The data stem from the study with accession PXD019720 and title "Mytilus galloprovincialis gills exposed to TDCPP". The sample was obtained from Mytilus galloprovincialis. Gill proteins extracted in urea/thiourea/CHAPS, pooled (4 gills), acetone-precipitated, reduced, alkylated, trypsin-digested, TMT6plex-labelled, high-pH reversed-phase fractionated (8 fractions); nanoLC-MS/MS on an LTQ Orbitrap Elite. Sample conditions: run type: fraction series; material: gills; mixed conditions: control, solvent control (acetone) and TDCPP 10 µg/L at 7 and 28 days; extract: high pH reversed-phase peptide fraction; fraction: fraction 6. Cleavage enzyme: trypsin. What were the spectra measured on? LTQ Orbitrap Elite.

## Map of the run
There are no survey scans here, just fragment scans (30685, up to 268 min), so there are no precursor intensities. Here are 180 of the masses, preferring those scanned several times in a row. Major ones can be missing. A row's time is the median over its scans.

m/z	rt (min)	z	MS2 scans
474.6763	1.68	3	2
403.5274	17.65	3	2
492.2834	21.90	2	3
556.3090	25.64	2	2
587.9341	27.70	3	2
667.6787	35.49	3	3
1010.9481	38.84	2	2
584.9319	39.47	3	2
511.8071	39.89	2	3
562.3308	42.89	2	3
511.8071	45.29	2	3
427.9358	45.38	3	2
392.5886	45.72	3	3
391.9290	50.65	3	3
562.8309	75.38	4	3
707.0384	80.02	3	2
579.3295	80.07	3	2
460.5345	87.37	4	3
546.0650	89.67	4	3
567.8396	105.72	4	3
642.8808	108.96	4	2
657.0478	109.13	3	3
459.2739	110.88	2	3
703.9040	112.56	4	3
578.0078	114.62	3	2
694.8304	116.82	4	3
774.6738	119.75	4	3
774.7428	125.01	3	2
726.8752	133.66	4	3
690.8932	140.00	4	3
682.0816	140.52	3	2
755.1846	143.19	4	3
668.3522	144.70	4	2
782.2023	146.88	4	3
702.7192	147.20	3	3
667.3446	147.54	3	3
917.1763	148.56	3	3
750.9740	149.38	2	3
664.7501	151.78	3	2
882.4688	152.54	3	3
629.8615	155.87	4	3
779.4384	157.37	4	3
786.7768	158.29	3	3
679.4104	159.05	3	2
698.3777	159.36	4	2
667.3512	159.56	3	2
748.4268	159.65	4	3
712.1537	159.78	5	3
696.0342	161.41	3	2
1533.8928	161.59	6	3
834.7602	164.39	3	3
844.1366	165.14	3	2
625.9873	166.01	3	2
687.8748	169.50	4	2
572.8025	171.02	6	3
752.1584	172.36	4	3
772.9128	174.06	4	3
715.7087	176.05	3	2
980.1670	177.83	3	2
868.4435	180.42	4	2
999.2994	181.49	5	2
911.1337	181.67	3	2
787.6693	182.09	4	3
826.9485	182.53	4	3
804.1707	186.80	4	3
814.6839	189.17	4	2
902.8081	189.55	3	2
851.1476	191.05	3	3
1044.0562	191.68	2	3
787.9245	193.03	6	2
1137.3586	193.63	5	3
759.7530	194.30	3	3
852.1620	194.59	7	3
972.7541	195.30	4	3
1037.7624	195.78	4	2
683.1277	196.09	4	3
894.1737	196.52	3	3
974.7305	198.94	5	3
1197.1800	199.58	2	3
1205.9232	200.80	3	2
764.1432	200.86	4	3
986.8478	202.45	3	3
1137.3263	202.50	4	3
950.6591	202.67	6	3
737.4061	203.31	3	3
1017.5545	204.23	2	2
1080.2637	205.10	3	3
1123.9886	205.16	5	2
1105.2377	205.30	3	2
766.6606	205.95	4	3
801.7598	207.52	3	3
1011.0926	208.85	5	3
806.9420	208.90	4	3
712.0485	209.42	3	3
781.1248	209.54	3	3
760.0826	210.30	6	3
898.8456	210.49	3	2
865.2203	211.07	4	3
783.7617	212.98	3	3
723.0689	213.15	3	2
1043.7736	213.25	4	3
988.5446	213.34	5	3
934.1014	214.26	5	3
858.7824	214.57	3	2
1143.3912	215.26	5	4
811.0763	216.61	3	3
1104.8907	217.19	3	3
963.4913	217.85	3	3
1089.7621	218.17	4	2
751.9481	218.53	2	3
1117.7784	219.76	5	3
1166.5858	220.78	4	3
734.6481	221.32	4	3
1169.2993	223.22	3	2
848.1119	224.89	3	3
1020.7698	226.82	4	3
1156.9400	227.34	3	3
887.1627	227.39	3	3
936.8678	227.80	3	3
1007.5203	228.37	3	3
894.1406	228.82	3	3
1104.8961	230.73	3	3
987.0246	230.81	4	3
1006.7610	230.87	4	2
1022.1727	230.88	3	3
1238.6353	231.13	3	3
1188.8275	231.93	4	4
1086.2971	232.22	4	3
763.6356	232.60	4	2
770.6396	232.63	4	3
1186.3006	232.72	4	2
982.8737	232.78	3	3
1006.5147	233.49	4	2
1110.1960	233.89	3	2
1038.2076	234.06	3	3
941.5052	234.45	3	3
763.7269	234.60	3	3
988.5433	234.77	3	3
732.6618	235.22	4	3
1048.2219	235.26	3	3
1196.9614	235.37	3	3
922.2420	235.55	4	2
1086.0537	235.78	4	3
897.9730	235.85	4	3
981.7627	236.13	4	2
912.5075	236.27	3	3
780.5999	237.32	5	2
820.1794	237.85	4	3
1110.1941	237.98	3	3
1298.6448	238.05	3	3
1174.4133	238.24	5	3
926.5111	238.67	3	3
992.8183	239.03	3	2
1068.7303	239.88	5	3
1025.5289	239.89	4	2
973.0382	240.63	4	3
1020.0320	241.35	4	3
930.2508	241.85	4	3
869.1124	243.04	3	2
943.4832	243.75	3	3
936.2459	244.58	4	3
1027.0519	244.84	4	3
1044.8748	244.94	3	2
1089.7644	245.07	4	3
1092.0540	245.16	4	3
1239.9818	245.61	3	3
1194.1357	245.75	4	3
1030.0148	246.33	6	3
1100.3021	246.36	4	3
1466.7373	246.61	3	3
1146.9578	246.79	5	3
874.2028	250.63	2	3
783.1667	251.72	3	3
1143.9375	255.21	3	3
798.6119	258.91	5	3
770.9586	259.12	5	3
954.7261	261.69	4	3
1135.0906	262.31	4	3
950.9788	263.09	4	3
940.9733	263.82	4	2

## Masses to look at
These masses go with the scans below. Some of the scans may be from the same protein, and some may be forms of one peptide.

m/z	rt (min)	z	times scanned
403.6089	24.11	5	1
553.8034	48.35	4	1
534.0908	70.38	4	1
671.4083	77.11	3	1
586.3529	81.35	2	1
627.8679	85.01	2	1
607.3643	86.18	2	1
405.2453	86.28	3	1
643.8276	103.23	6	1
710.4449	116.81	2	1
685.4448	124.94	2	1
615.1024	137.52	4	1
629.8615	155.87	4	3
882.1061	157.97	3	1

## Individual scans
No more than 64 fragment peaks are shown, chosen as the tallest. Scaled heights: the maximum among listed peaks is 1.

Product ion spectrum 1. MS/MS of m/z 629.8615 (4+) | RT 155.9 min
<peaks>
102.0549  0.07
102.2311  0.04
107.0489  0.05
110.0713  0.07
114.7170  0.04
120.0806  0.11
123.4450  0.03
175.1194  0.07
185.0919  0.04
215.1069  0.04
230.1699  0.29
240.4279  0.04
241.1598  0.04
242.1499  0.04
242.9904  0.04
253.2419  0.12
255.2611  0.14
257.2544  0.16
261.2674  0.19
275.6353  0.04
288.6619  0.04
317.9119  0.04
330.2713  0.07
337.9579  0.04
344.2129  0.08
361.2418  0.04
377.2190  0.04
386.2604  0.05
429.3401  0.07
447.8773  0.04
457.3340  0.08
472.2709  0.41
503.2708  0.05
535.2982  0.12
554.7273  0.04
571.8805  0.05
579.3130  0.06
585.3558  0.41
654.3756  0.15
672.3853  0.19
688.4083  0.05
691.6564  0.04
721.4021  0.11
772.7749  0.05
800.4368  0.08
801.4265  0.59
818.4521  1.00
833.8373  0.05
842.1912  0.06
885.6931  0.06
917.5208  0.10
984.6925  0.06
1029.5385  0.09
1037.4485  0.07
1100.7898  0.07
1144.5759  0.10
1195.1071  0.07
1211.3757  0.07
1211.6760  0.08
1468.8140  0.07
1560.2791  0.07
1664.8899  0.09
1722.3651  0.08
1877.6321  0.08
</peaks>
Interpretation: (+229.16)-NQLSELDNVK(+229.16)VPSVFAAAR (0.99)
Protein: Tektin (MGAL_10B026084, A0A8B6GHQ1)
Fragment assignments: y1 (175.1194), y5 (535.2982), y7 (721.4021), y8 (818.4521), y9 (917.5208), b1 (344.2129), b2 (472.2709), b3 (585.3558), b4 (672.3853), b5 (801.4265), b7 (1029.5385), y8-H2O (800.4368), b4-H2O (654.3756), int(PS) (185.0919), int(QL) (242.1499), int(VK(+229.16)-CO) (429.3401), int(VK(+229.16)) (457.3340), Imm-E (102.0549), Imm-F (120.0806), whole tag (230.1699)

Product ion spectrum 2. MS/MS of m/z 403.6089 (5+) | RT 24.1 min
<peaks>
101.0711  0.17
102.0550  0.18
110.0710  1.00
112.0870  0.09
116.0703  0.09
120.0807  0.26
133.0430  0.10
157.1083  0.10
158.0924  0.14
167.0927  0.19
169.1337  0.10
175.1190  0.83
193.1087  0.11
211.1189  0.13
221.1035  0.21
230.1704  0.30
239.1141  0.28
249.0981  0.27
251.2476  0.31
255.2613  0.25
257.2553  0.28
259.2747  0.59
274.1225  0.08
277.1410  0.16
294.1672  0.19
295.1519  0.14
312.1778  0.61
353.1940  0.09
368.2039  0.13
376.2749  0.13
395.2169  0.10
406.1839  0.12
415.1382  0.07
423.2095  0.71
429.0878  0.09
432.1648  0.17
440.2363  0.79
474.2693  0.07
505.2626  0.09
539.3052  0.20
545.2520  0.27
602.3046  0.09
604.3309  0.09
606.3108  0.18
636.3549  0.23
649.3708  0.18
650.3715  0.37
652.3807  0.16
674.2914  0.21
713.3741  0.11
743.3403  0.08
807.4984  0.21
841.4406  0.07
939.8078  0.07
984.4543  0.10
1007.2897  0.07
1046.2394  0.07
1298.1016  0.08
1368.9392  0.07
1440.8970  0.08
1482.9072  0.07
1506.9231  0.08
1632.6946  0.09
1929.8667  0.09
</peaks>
Interpretation: THRPNVELC(+57.02)RDPVQHR (0.99)
Protein: Tektin (MGAL_10B026084, A0A8B6GHQ1)
Fragment assignments: y1 (175.1190), y2 (312.1778), y3 (440.2363), y4 (539.3052), y5 (636.3549), b2 (239.1141), b3 (395.2169), b5 (606.3108), b6 2+ (353.1940), y1-H2O (157.1083), y1-NH3 (158.0924), y2-H2O (294.1672), y2-NH3 (295.1519), y3-NH3 (423.2095), b2-H2O (221.1035), a2 (211.1189), int(LC(+57.02)) (274.1225), int(RPN) (368.2039), int(C(+57.02)RD) (432.1648), int(HRPN) (505.2626), int(LC(+57.02)RD) (545.2520), Imm-Q (101.0711), Imm-E (102.0550), Imm-H (110.0710), Imm-R-NH3 (112.0870), Imm-C(cam) (133.0430)

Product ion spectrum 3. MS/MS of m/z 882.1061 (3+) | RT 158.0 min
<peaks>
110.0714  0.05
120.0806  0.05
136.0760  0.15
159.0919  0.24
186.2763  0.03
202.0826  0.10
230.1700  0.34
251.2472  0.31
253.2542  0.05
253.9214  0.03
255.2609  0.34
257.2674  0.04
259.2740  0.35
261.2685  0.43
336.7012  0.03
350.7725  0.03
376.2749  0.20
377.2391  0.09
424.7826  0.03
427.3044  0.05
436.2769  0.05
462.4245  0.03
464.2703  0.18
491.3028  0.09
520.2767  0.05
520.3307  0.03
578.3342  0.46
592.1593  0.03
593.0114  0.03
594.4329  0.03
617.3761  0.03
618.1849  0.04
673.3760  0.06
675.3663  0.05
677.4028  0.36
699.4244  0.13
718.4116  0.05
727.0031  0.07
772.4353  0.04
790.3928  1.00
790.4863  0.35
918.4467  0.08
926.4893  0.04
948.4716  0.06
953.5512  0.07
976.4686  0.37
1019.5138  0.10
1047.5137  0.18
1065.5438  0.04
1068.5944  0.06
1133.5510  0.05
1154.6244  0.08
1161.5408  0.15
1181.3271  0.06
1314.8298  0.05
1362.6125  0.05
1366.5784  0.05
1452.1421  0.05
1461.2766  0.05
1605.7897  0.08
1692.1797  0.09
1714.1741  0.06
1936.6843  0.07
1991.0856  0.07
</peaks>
Interpretation: (+229.16)-FSPNDWANSNQSNYLVSDK(+229.16) (0.99)
Protein: Tektin (MGAL_10B026084, A0A8B6GHQ1)
Fragment assignments: y1 (376.2749), y2 (491.3028), y3 (578.3342), y4 (677.4028), y5 (790.4863), y6 (953.5512), y8 (1154.6244), b1 (377.2391), b2 (464.2703), b4 (675.3663), b5 (790.3928), b6 (976.4686), b7 (1047.5137), a2 (436.2769), a6 (948.4716), a7 (1019.5138), int(NS) (202.0826), Imm-F (120.0806), Imm-Y (136.0760), Imm-W (159.0919), whole tag (230.1700)

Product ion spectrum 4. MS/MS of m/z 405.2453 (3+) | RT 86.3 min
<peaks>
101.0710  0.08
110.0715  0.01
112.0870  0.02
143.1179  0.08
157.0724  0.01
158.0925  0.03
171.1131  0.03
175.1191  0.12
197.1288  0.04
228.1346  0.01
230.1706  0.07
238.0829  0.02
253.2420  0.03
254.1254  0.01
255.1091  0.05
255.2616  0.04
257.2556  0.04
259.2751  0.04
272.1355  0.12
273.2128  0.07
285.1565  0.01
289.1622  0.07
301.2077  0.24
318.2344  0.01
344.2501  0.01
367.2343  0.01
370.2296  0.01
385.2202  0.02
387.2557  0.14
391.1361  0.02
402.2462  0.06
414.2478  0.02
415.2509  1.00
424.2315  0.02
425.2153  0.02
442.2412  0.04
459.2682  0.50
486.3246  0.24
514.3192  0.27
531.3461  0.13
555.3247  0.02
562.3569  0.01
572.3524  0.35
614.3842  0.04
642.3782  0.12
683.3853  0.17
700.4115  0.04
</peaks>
Interpretation: (+229.16)-ANVQLGLNR (0.99)
Protein: Tektin (MGAL_10B026084, A0A8B6GHQ1)
Fragment assignments: y1 (175.1191), y2 (289.1622), y3 (402.2462), y4 (459.2682), y5 (572.3524), y6 (700.4115), b1 (301.2077), b2 (415.2509), b3 (514.3192), b4 (642.3782), y1-NH3 (158.0925), y2-NH3 (272.1355), y3-NH3 (385.2202), y4-NH3 (442.2412), y5-NH3 (555.3247), y6-NH3 (683.3853), a1 (273.2128), a2 (387.2557), a3 (486.3246), a4 (614.3842), int(LG-CO) (143.1179), int(LG) (171.1131), int(VQ) (228.1346), int(GLN) (285.1565), Imm-Q (101.0710), Imm-R-NH3 (112.0870), whole tag (230.1706)

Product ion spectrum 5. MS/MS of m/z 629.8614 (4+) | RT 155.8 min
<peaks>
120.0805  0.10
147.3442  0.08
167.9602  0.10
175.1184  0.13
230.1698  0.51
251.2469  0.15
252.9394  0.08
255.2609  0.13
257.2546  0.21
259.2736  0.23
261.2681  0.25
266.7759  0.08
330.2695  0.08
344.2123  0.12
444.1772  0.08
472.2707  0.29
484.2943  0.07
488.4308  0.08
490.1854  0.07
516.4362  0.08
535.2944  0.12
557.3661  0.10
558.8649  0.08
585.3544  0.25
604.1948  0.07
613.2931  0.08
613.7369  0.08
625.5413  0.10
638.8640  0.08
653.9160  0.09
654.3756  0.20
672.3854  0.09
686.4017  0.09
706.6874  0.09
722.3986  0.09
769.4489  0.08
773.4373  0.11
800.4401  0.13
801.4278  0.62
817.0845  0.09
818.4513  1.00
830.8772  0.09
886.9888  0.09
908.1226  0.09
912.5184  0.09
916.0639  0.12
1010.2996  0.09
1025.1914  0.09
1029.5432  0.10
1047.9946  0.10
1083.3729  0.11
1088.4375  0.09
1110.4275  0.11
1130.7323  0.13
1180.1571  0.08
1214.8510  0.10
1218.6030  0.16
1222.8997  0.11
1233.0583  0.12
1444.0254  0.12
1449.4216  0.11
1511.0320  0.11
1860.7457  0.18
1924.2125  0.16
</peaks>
The same precursor as scan 1 and at about the same time. The peaks in common include that scan's b2, b3, b4, b5, b7, y1, y5 and y8.
Interpretation: (+229.16)-NQLSELDNVK(+229.16)VPSVFAAAR (0.99)
Protein: Tektin (MGAL_10B026084, A0A8B6GHQ1)
Fragment assignments: y1 (175.1184), y5 (535.2944), y8 (818.4513), b1 (344.2123), b2 (472.2707), b3 (585.3544), b4 (672.3854), b5 (801.4278), b7 (1029.5432), y8-H2O (800.4401), b4-H2O (654.3756), a5 (773.4373), int(DNVK(+229.16)) (686.4017), Imm-F (120.0805), whole tag (230.1698)

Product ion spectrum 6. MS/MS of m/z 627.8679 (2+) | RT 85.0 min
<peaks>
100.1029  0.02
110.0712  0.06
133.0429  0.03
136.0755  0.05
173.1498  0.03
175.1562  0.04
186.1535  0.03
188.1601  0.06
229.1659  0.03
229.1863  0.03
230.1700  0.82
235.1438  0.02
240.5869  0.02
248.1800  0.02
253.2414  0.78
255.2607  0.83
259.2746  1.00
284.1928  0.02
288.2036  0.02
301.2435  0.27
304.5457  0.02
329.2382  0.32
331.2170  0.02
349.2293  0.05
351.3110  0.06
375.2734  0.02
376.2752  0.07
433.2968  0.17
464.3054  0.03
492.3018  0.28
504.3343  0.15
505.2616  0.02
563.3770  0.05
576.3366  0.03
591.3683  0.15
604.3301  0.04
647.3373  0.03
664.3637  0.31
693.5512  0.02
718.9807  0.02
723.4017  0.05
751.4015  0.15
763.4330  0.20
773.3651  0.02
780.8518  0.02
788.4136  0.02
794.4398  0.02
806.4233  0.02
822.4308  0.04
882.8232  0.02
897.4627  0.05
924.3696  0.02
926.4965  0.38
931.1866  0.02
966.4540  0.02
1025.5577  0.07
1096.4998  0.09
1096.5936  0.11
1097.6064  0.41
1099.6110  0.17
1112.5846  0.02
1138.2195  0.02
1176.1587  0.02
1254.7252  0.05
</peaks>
Interpretation: (+229.16)-VYVC(+57.02)AGK(+229.16) (0.99)
Protein: Doublecortin domain-containing protein (MGAL_10B075955, A0A8B6D304)
Fragment assignments: y1 (376.2752), y2 (433.2968), y3 (504.3343), y4 (664.3637), y5 (763.4330), y6 (926.4965), b1 (329.2382), b2 (492.3018), b3 (591.3683), b4 (751.4015), b5 (822.4308), y4-NH3 (647.3373), a1 (301.2435), a2 (464.3054), a3 (563.3770), a4 (723.4017), a5 (794.4398), parent (1254.7252), Imm-C(cam) (133.0429), Imm-Y (136.0755), whole tag (230.1700)

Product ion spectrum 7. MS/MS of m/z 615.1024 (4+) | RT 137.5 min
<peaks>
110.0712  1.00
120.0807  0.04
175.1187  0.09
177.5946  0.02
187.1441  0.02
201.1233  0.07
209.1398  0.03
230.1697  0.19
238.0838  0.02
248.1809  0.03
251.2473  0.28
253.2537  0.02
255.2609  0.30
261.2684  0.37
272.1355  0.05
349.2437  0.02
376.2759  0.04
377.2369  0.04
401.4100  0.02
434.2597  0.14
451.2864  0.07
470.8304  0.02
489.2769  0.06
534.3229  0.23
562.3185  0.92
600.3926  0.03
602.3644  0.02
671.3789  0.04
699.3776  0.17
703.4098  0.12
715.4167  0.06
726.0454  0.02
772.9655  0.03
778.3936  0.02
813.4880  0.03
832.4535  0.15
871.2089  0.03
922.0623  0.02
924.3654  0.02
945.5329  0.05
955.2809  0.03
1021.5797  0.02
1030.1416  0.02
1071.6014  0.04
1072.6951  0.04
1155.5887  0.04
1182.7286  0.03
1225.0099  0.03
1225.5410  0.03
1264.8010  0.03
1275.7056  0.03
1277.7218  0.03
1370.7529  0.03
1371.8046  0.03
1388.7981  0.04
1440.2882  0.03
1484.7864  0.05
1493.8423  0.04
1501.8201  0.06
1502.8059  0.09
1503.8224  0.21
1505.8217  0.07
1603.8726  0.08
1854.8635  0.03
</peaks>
Interpretation: (+229.16)-FGQHVDIEK(+229.16)LETITVNR (0.99)
Protein: Cilia- and flagella-associated protein 44 (MGAL_10B009366, A0A8B6HGZ8)
Fragment assignments: y1 (175.1187), y4 (489.2769), y5 (602.3644), y6 (703.4098), y7 (832.4535), y8 (945.5329), y11 2+ (772.9655), b1 (377.2369), b2 (434.2597), b3 (562.3185), b4 (699.3776), b8 (1155.5887), y2-NH3 (272.1355), a1 (349.2437), a3 (534.3229), a4 (671.3789), int(TV) (201.1233), int(IEK(+229.16)) (600.3926), int(DIEK(+229.16)) (715.4167), Imm-H (110.0712), Imm-F (120.0807), whole tag (230.1697)

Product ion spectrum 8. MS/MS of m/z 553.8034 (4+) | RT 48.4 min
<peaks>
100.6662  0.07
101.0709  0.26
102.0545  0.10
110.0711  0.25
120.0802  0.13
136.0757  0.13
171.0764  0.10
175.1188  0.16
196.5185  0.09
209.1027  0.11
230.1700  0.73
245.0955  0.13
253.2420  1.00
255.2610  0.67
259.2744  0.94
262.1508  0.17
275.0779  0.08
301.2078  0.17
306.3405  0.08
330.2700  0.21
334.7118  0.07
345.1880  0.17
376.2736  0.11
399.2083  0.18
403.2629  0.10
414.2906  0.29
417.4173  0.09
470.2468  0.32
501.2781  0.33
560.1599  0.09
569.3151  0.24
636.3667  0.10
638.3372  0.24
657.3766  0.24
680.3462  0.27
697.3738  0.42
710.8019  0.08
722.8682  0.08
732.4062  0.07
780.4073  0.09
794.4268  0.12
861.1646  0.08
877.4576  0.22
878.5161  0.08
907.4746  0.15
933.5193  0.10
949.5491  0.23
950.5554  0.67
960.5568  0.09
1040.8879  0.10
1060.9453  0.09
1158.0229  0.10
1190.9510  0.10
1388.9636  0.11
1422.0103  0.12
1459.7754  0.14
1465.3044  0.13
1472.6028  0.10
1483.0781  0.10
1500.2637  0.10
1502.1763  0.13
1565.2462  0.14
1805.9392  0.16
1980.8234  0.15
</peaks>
Interpretation: (+229.16)-AIQDK(+229.16)EQPM(+15.99)QVAHSR (0.99)
Protein: Tektin (MGAL_10B026084, A0A8B6GHQ1)
Fragment assignments: y1 (175.1188), y2 (262.1508), y3 (399.2083), y4 (470.2468), y5 (569.3151), y6 (697.3738), b1 (301.2078), b2 (414.2906), b4 (657.3766), b7 2+ (636.3667), y6-NH3 (680.3462), y7-CH4SO (780.4073), y8-CH4SO (877.4576), Imm-Q (101.0709), Imm-E (102.0545), Imm-H (110.0711), whole tag (230.1700)

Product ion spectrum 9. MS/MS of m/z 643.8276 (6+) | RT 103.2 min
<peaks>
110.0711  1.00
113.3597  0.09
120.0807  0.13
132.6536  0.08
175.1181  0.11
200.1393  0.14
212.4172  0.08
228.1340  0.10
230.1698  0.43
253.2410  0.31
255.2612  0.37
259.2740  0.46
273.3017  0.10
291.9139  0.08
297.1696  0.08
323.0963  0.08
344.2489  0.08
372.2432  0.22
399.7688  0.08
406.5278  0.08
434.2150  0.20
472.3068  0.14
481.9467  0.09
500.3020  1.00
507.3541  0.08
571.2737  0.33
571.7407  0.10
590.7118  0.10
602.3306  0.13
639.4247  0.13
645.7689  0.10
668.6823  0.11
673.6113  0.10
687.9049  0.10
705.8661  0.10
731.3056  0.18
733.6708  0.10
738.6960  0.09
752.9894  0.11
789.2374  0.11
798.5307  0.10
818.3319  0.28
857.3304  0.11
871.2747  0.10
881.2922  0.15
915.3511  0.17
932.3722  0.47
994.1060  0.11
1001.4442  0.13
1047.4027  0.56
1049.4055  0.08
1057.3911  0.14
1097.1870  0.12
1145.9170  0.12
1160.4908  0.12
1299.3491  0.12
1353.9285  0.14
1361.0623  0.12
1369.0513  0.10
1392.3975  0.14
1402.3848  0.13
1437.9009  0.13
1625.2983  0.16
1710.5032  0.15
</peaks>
Interpretation: (+229.16)-AAQHELEK(+229.16)DEGDK(+229.16)FNALNLDNSC(+57.02)HQMR (0.90)
Protein: Tektin (MGAL_10B026084, A0A8B6GHQ1)
Fragment assignments: y1 (175.1181), y3 (434.2150), y4 (571.2737), y5 (731.3056), y6 (818.3319), y7 (932.3722), y8 (1047.4027), y9 (1160.4908), b2 (372.2432), b3 (500.3020), y7-NH3 (915.3511), y9-H2O 2+ (571.7407), a2 (344.2489), a3 (472.3068), int(LN-CO) (200.1393), int(LN) (228.1340), int(EK(+229.16)D) (602.3306), Imm-H (110.0711), Imm-F (120.0807), whole tag (230.1698)

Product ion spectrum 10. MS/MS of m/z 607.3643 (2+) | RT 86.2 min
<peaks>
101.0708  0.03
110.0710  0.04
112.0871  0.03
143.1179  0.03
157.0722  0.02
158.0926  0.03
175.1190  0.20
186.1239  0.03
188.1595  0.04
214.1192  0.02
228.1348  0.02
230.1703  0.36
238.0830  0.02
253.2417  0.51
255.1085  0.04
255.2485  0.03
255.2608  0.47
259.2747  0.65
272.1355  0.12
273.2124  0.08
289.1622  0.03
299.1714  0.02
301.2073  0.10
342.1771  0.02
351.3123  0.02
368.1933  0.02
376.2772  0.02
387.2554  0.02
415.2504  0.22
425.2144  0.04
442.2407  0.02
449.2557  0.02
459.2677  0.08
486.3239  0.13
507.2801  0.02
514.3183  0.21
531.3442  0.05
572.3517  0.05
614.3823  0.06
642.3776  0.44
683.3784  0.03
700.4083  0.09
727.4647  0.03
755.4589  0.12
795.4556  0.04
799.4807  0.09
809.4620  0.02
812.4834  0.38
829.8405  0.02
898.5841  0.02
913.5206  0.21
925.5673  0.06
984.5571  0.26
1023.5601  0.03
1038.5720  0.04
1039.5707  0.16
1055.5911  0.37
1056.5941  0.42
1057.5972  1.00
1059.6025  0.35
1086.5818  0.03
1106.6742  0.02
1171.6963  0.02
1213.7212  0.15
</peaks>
Same neutral mass as scan 4, in a different charge state and at about the same time. Shared peaks include that scan's b2, b3, b4, y1, y2, y4, y5 and y6.
Interpretation: (+229.16)-ANVQLGLNR (0.99)
Protein: Tektin (MGAL_10B026084, A0A8B6GHQ1)
Fragment assignments: y1 (175.1190), y2 (289.1622), y4 (459.2677), y5 (572.3517), y6 (700.4083), y7 (799.4807), y8 (913.5206), b1 (301.2073), b2 (415.2504), b3 (514.3183), b4 (642.3776), b5 (755.4589), b6 (812.4834), b7 (925.5673), y1-NH3 (158.0926), y2-NH3 (272.1355), y4-NH3 (442.2407), y6-NH3 (683.3784), b6-NH3 (795.4556), a1 (273.2124), a2 (387.2554), a3 (486.3239), a4 (614.3823), a5 (727.4647), parent (1213.7212), int(QLG) (299.1714), int(NVQ) (342.1771), Imm-Q (101.0708), Imm-R-NH3 (112.0871), whole tag (230.1703)

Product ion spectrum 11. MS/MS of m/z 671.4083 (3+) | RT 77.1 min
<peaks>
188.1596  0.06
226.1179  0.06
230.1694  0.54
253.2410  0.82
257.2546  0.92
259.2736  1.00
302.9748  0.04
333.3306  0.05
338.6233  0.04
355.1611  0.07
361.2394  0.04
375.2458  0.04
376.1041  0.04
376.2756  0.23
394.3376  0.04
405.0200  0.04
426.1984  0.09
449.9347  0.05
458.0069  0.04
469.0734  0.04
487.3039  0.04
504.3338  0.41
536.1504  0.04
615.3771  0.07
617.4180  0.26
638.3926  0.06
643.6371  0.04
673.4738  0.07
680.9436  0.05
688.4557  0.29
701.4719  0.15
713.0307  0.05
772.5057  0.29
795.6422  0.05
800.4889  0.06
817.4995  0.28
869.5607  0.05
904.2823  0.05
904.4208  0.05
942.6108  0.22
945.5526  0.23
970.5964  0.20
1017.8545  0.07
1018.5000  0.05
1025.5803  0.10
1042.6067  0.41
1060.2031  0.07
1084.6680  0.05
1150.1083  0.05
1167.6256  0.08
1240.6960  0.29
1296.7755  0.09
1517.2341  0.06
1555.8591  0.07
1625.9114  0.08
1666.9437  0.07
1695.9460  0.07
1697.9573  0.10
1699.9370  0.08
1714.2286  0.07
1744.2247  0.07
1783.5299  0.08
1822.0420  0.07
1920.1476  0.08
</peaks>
Interpretation: (+229.16)-NK(+229.16)APTPQEAIQK(+229.16) (0.99)
Protein: Charged multivesicular body protein 4 (MGAL_10B035934, A0A8B6C563)
Fragment assignments: y1 (376.2756), y2 (504.3338), y3 (617.4180), y4 (688.4557), y5 (817.4995), y6 (945.5526), y7 (1042.6067), y9 (1240.6960), b2 (701.4719), b3 (772.5057), b4 (869.5607), b5 (970.5964), y2-NH3 (487.3039), y7-NH3 (1025.5803), a2 (673.4738), a5 (942.6108), int(PQE) (355.1611), int(PQEA) (426.1984), whole tag (230.1694)

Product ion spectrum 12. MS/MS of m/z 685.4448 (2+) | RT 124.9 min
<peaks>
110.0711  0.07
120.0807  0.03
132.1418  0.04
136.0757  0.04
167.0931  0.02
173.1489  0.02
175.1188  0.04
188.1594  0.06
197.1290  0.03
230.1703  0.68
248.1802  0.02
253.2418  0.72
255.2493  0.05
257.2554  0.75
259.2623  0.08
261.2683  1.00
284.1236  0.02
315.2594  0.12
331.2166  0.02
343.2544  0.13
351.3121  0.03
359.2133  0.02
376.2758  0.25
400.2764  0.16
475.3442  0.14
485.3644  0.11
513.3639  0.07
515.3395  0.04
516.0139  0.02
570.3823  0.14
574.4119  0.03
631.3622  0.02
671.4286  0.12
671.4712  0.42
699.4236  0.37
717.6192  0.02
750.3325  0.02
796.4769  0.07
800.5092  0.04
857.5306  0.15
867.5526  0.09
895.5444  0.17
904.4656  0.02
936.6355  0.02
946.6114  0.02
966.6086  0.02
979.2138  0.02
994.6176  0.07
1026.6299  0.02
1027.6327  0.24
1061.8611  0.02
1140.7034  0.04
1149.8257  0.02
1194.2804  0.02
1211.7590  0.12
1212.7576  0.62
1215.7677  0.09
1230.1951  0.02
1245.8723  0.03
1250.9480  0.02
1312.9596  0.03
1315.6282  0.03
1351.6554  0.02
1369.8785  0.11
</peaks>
Interpretation: (+229.16)-LGLGEPVVK(+229.16) (0.99)
Protein: Cadherin domain-containing protein (MGAL_10B028707, A0A8B6GLY9)
Fragment assignments: y1 (376.2758), y2 (475.3442), y3 (574.4119), y4 (671.4712), y5 (800.5092), y6 (857.5306), y8 (1027.6327), b1 (343.2544), b2 (400.2764), b3 (513.3639), b4 (570.3823), b5 (699.4236), b6 (796.4769), b7 (895.5444), b8 (994.6176), a1 (315.2594), a3 (485.3644), a5 (671.4286), a7 (867.5526), parent (1369.8785), int(GEP) (284.1236), whole tag (230.1703)

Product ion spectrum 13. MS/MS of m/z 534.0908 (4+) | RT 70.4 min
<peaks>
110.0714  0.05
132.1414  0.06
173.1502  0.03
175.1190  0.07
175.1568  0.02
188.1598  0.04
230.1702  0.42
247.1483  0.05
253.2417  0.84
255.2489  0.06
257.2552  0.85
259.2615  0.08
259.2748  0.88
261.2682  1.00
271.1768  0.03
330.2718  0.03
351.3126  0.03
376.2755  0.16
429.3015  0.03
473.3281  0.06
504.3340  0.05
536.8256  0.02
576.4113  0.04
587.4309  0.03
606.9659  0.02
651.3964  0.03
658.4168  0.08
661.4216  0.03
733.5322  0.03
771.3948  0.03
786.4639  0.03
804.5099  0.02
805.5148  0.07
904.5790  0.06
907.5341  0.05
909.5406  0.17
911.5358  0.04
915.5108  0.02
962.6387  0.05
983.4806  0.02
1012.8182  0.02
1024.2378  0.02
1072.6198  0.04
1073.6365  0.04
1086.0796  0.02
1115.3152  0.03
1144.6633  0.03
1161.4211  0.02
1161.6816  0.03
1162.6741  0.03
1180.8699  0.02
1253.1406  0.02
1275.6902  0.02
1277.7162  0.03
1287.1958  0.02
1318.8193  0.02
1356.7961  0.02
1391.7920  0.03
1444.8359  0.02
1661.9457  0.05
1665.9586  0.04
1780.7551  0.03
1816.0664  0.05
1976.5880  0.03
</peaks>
Interpretation: (+229.16)-K(+229.16)IDQEVGTAK(+229.16)K(+229.16) (0.90)
Protein: Charged multivesicular body protein 4 (MGAL_10B035934, A0A8B6C563)
Fragment assignments: y1 (376.2755), y2 (733.5322), y5 (962.6387), y8 (1318.8193), b1 (587.4309), b5 (1072.6198), b5 2+ (536.8256), y8-NH3 2+ (651.3964), whole tag (230.1702)

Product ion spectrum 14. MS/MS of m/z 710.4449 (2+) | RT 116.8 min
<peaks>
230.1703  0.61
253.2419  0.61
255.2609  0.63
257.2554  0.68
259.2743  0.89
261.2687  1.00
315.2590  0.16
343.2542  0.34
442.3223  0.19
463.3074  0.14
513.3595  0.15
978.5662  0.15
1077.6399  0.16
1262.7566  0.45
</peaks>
Interpretation: (+229.16)-LVATTLESK(+229.16) (0.85)
Protein: Dynein axonemal assembly factor 10 (MGAL_10B026112, A0A8B6D802)
Fragment assignments: y2 (463.3074), y7 (978.5662), y8 (1077.6399), b1 (343.2542), b2 (442.3223), b3 (513.3595), a1 (315.2590), whole tag (230.1703)

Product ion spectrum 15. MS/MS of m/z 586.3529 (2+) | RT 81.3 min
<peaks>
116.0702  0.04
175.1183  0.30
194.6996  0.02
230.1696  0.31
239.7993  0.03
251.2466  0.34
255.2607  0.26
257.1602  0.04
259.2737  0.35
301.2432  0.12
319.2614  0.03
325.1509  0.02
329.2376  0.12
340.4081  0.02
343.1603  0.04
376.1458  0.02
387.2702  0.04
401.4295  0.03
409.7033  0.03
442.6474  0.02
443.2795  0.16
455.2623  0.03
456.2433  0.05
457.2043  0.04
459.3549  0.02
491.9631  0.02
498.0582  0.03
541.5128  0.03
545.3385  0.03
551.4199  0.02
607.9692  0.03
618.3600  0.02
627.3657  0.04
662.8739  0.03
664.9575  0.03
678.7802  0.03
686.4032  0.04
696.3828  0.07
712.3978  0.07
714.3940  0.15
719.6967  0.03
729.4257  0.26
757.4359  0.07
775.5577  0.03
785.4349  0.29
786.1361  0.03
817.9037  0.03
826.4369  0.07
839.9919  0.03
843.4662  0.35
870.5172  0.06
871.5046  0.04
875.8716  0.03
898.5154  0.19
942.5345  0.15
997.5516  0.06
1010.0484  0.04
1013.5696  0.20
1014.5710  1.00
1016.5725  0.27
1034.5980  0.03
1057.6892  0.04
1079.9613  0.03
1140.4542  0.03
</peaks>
Interpretation: (+229.16)-VNPSSALVR (0.99)
Protein: Tektin (MGAL_10B026084, A0A8B6GHQ1)
Fragment assignments: y1 (175.1183), y3 (387.2702), y5 (545.3385), y7 (729.4257), y8 (843.4662), b1 (329.2376), b2 (443.2795), b4 (627.3657), b5 (714.3940), b6 (785.4349), b7 (898.5154), y2-NH3 (257.1602), y7-NH3 (712.3978), y8-NH3 (826.4369), b5-H2O (696.3828), a1 (301.2432), a5 (686.4032), a6 (757.4359), a7 (870.5172), int(PSSA) (343.1603), int(PSSAL) (456.2433), whole tag (230.1696)

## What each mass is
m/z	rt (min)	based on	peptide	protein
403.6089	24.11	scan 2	THRPNVELC(+57.02)RDPVQHR	Tektin (A0A8B6GHQ1)
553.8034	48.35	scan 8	(+229.16)-AIQDK(+229.16)EQPM(+15.99)QVAHSR	Tektin (A0A8B6GHQ1)
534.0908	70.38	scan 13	(+229.16)-K(+229.16)IDQEVGTAK(+229.16)K(+229.16)	Charged multivesicular body protein 4 (A0A8B6C563)
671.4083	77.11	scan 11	(+229.16)-NK(+229.16)APTPQEAIQK(+229.16)	Charged multivesicular body protein 4 (A0A8B6C563)
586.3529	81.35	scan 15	(+229.16)-VNPSSALVR	Tektin (A0A8B6GHQ1)
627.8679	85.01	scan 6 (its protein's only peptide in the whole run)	(+229.16)-VYVC(+57.02)AGK(+229.16)	Doublecortin domain-containing protein (A0A8B6D304) (rests on one peptide)
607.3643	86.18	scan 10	(+229.16)-ANVQLGLNR	Tektin (A0A8B6GHQ1)
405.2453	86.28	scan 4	(+229.16)-ANVQLGLNR	Tektin (A0A8B6GHQ1)
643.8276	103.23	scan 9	(+229.16)-AAQHELEK(+229.16)DEGDK(+229.16)FNALNLDNSC(+57.02)HQMR	Tektin (A0A8B6GHQ1)
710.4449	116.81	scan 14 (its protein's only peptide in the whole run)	(+229.16)-LVATTLESK(+229.16)	Dynein axonemal assembly factor 10 (A0A8B6D802) (rests on one peptide)
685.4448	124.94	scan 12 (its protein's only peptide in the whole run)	(+229.16)-LGLGEPVVK(+229.16)	Cadherin domain-containing protein (A0A8B6GLY9) (rests on one peptide)
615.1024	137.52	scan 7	(+229.16)-FGQHVDIEK(+229.16)LETITVNR	Cilia- and flagella-associated protein 44 (A0A8B6HGZ8)
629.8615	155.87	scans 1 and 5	(+229.16)-NQLSELDNVK(+229.16)VPSVFAAAR	Tektin (A0A8B6GHQ1)
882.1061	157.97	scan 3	(+229.16)-FSPNDWANSNQSNYLVSDK(+229.16)	Tektin (A0A8B6GHQ1)

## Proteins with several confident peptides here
- Scans 1, 2, 3, 4, 5, 8, 9, 10 and 15: 7 peptides of Tektin (MGAL_10B026084, A0A8B6GHQ1). These scans cover residues 103-111, 121-139, 146-164, 292-327, 437-451 and 456-471 of its 541 residues.
- Scans 11 and 13: 2 peptides of Charged multivesicular body protein 4 (MGAL_10B035934, A0A8B6C563). These scans cover residues 16-27 and 45-55 of its 221 residues.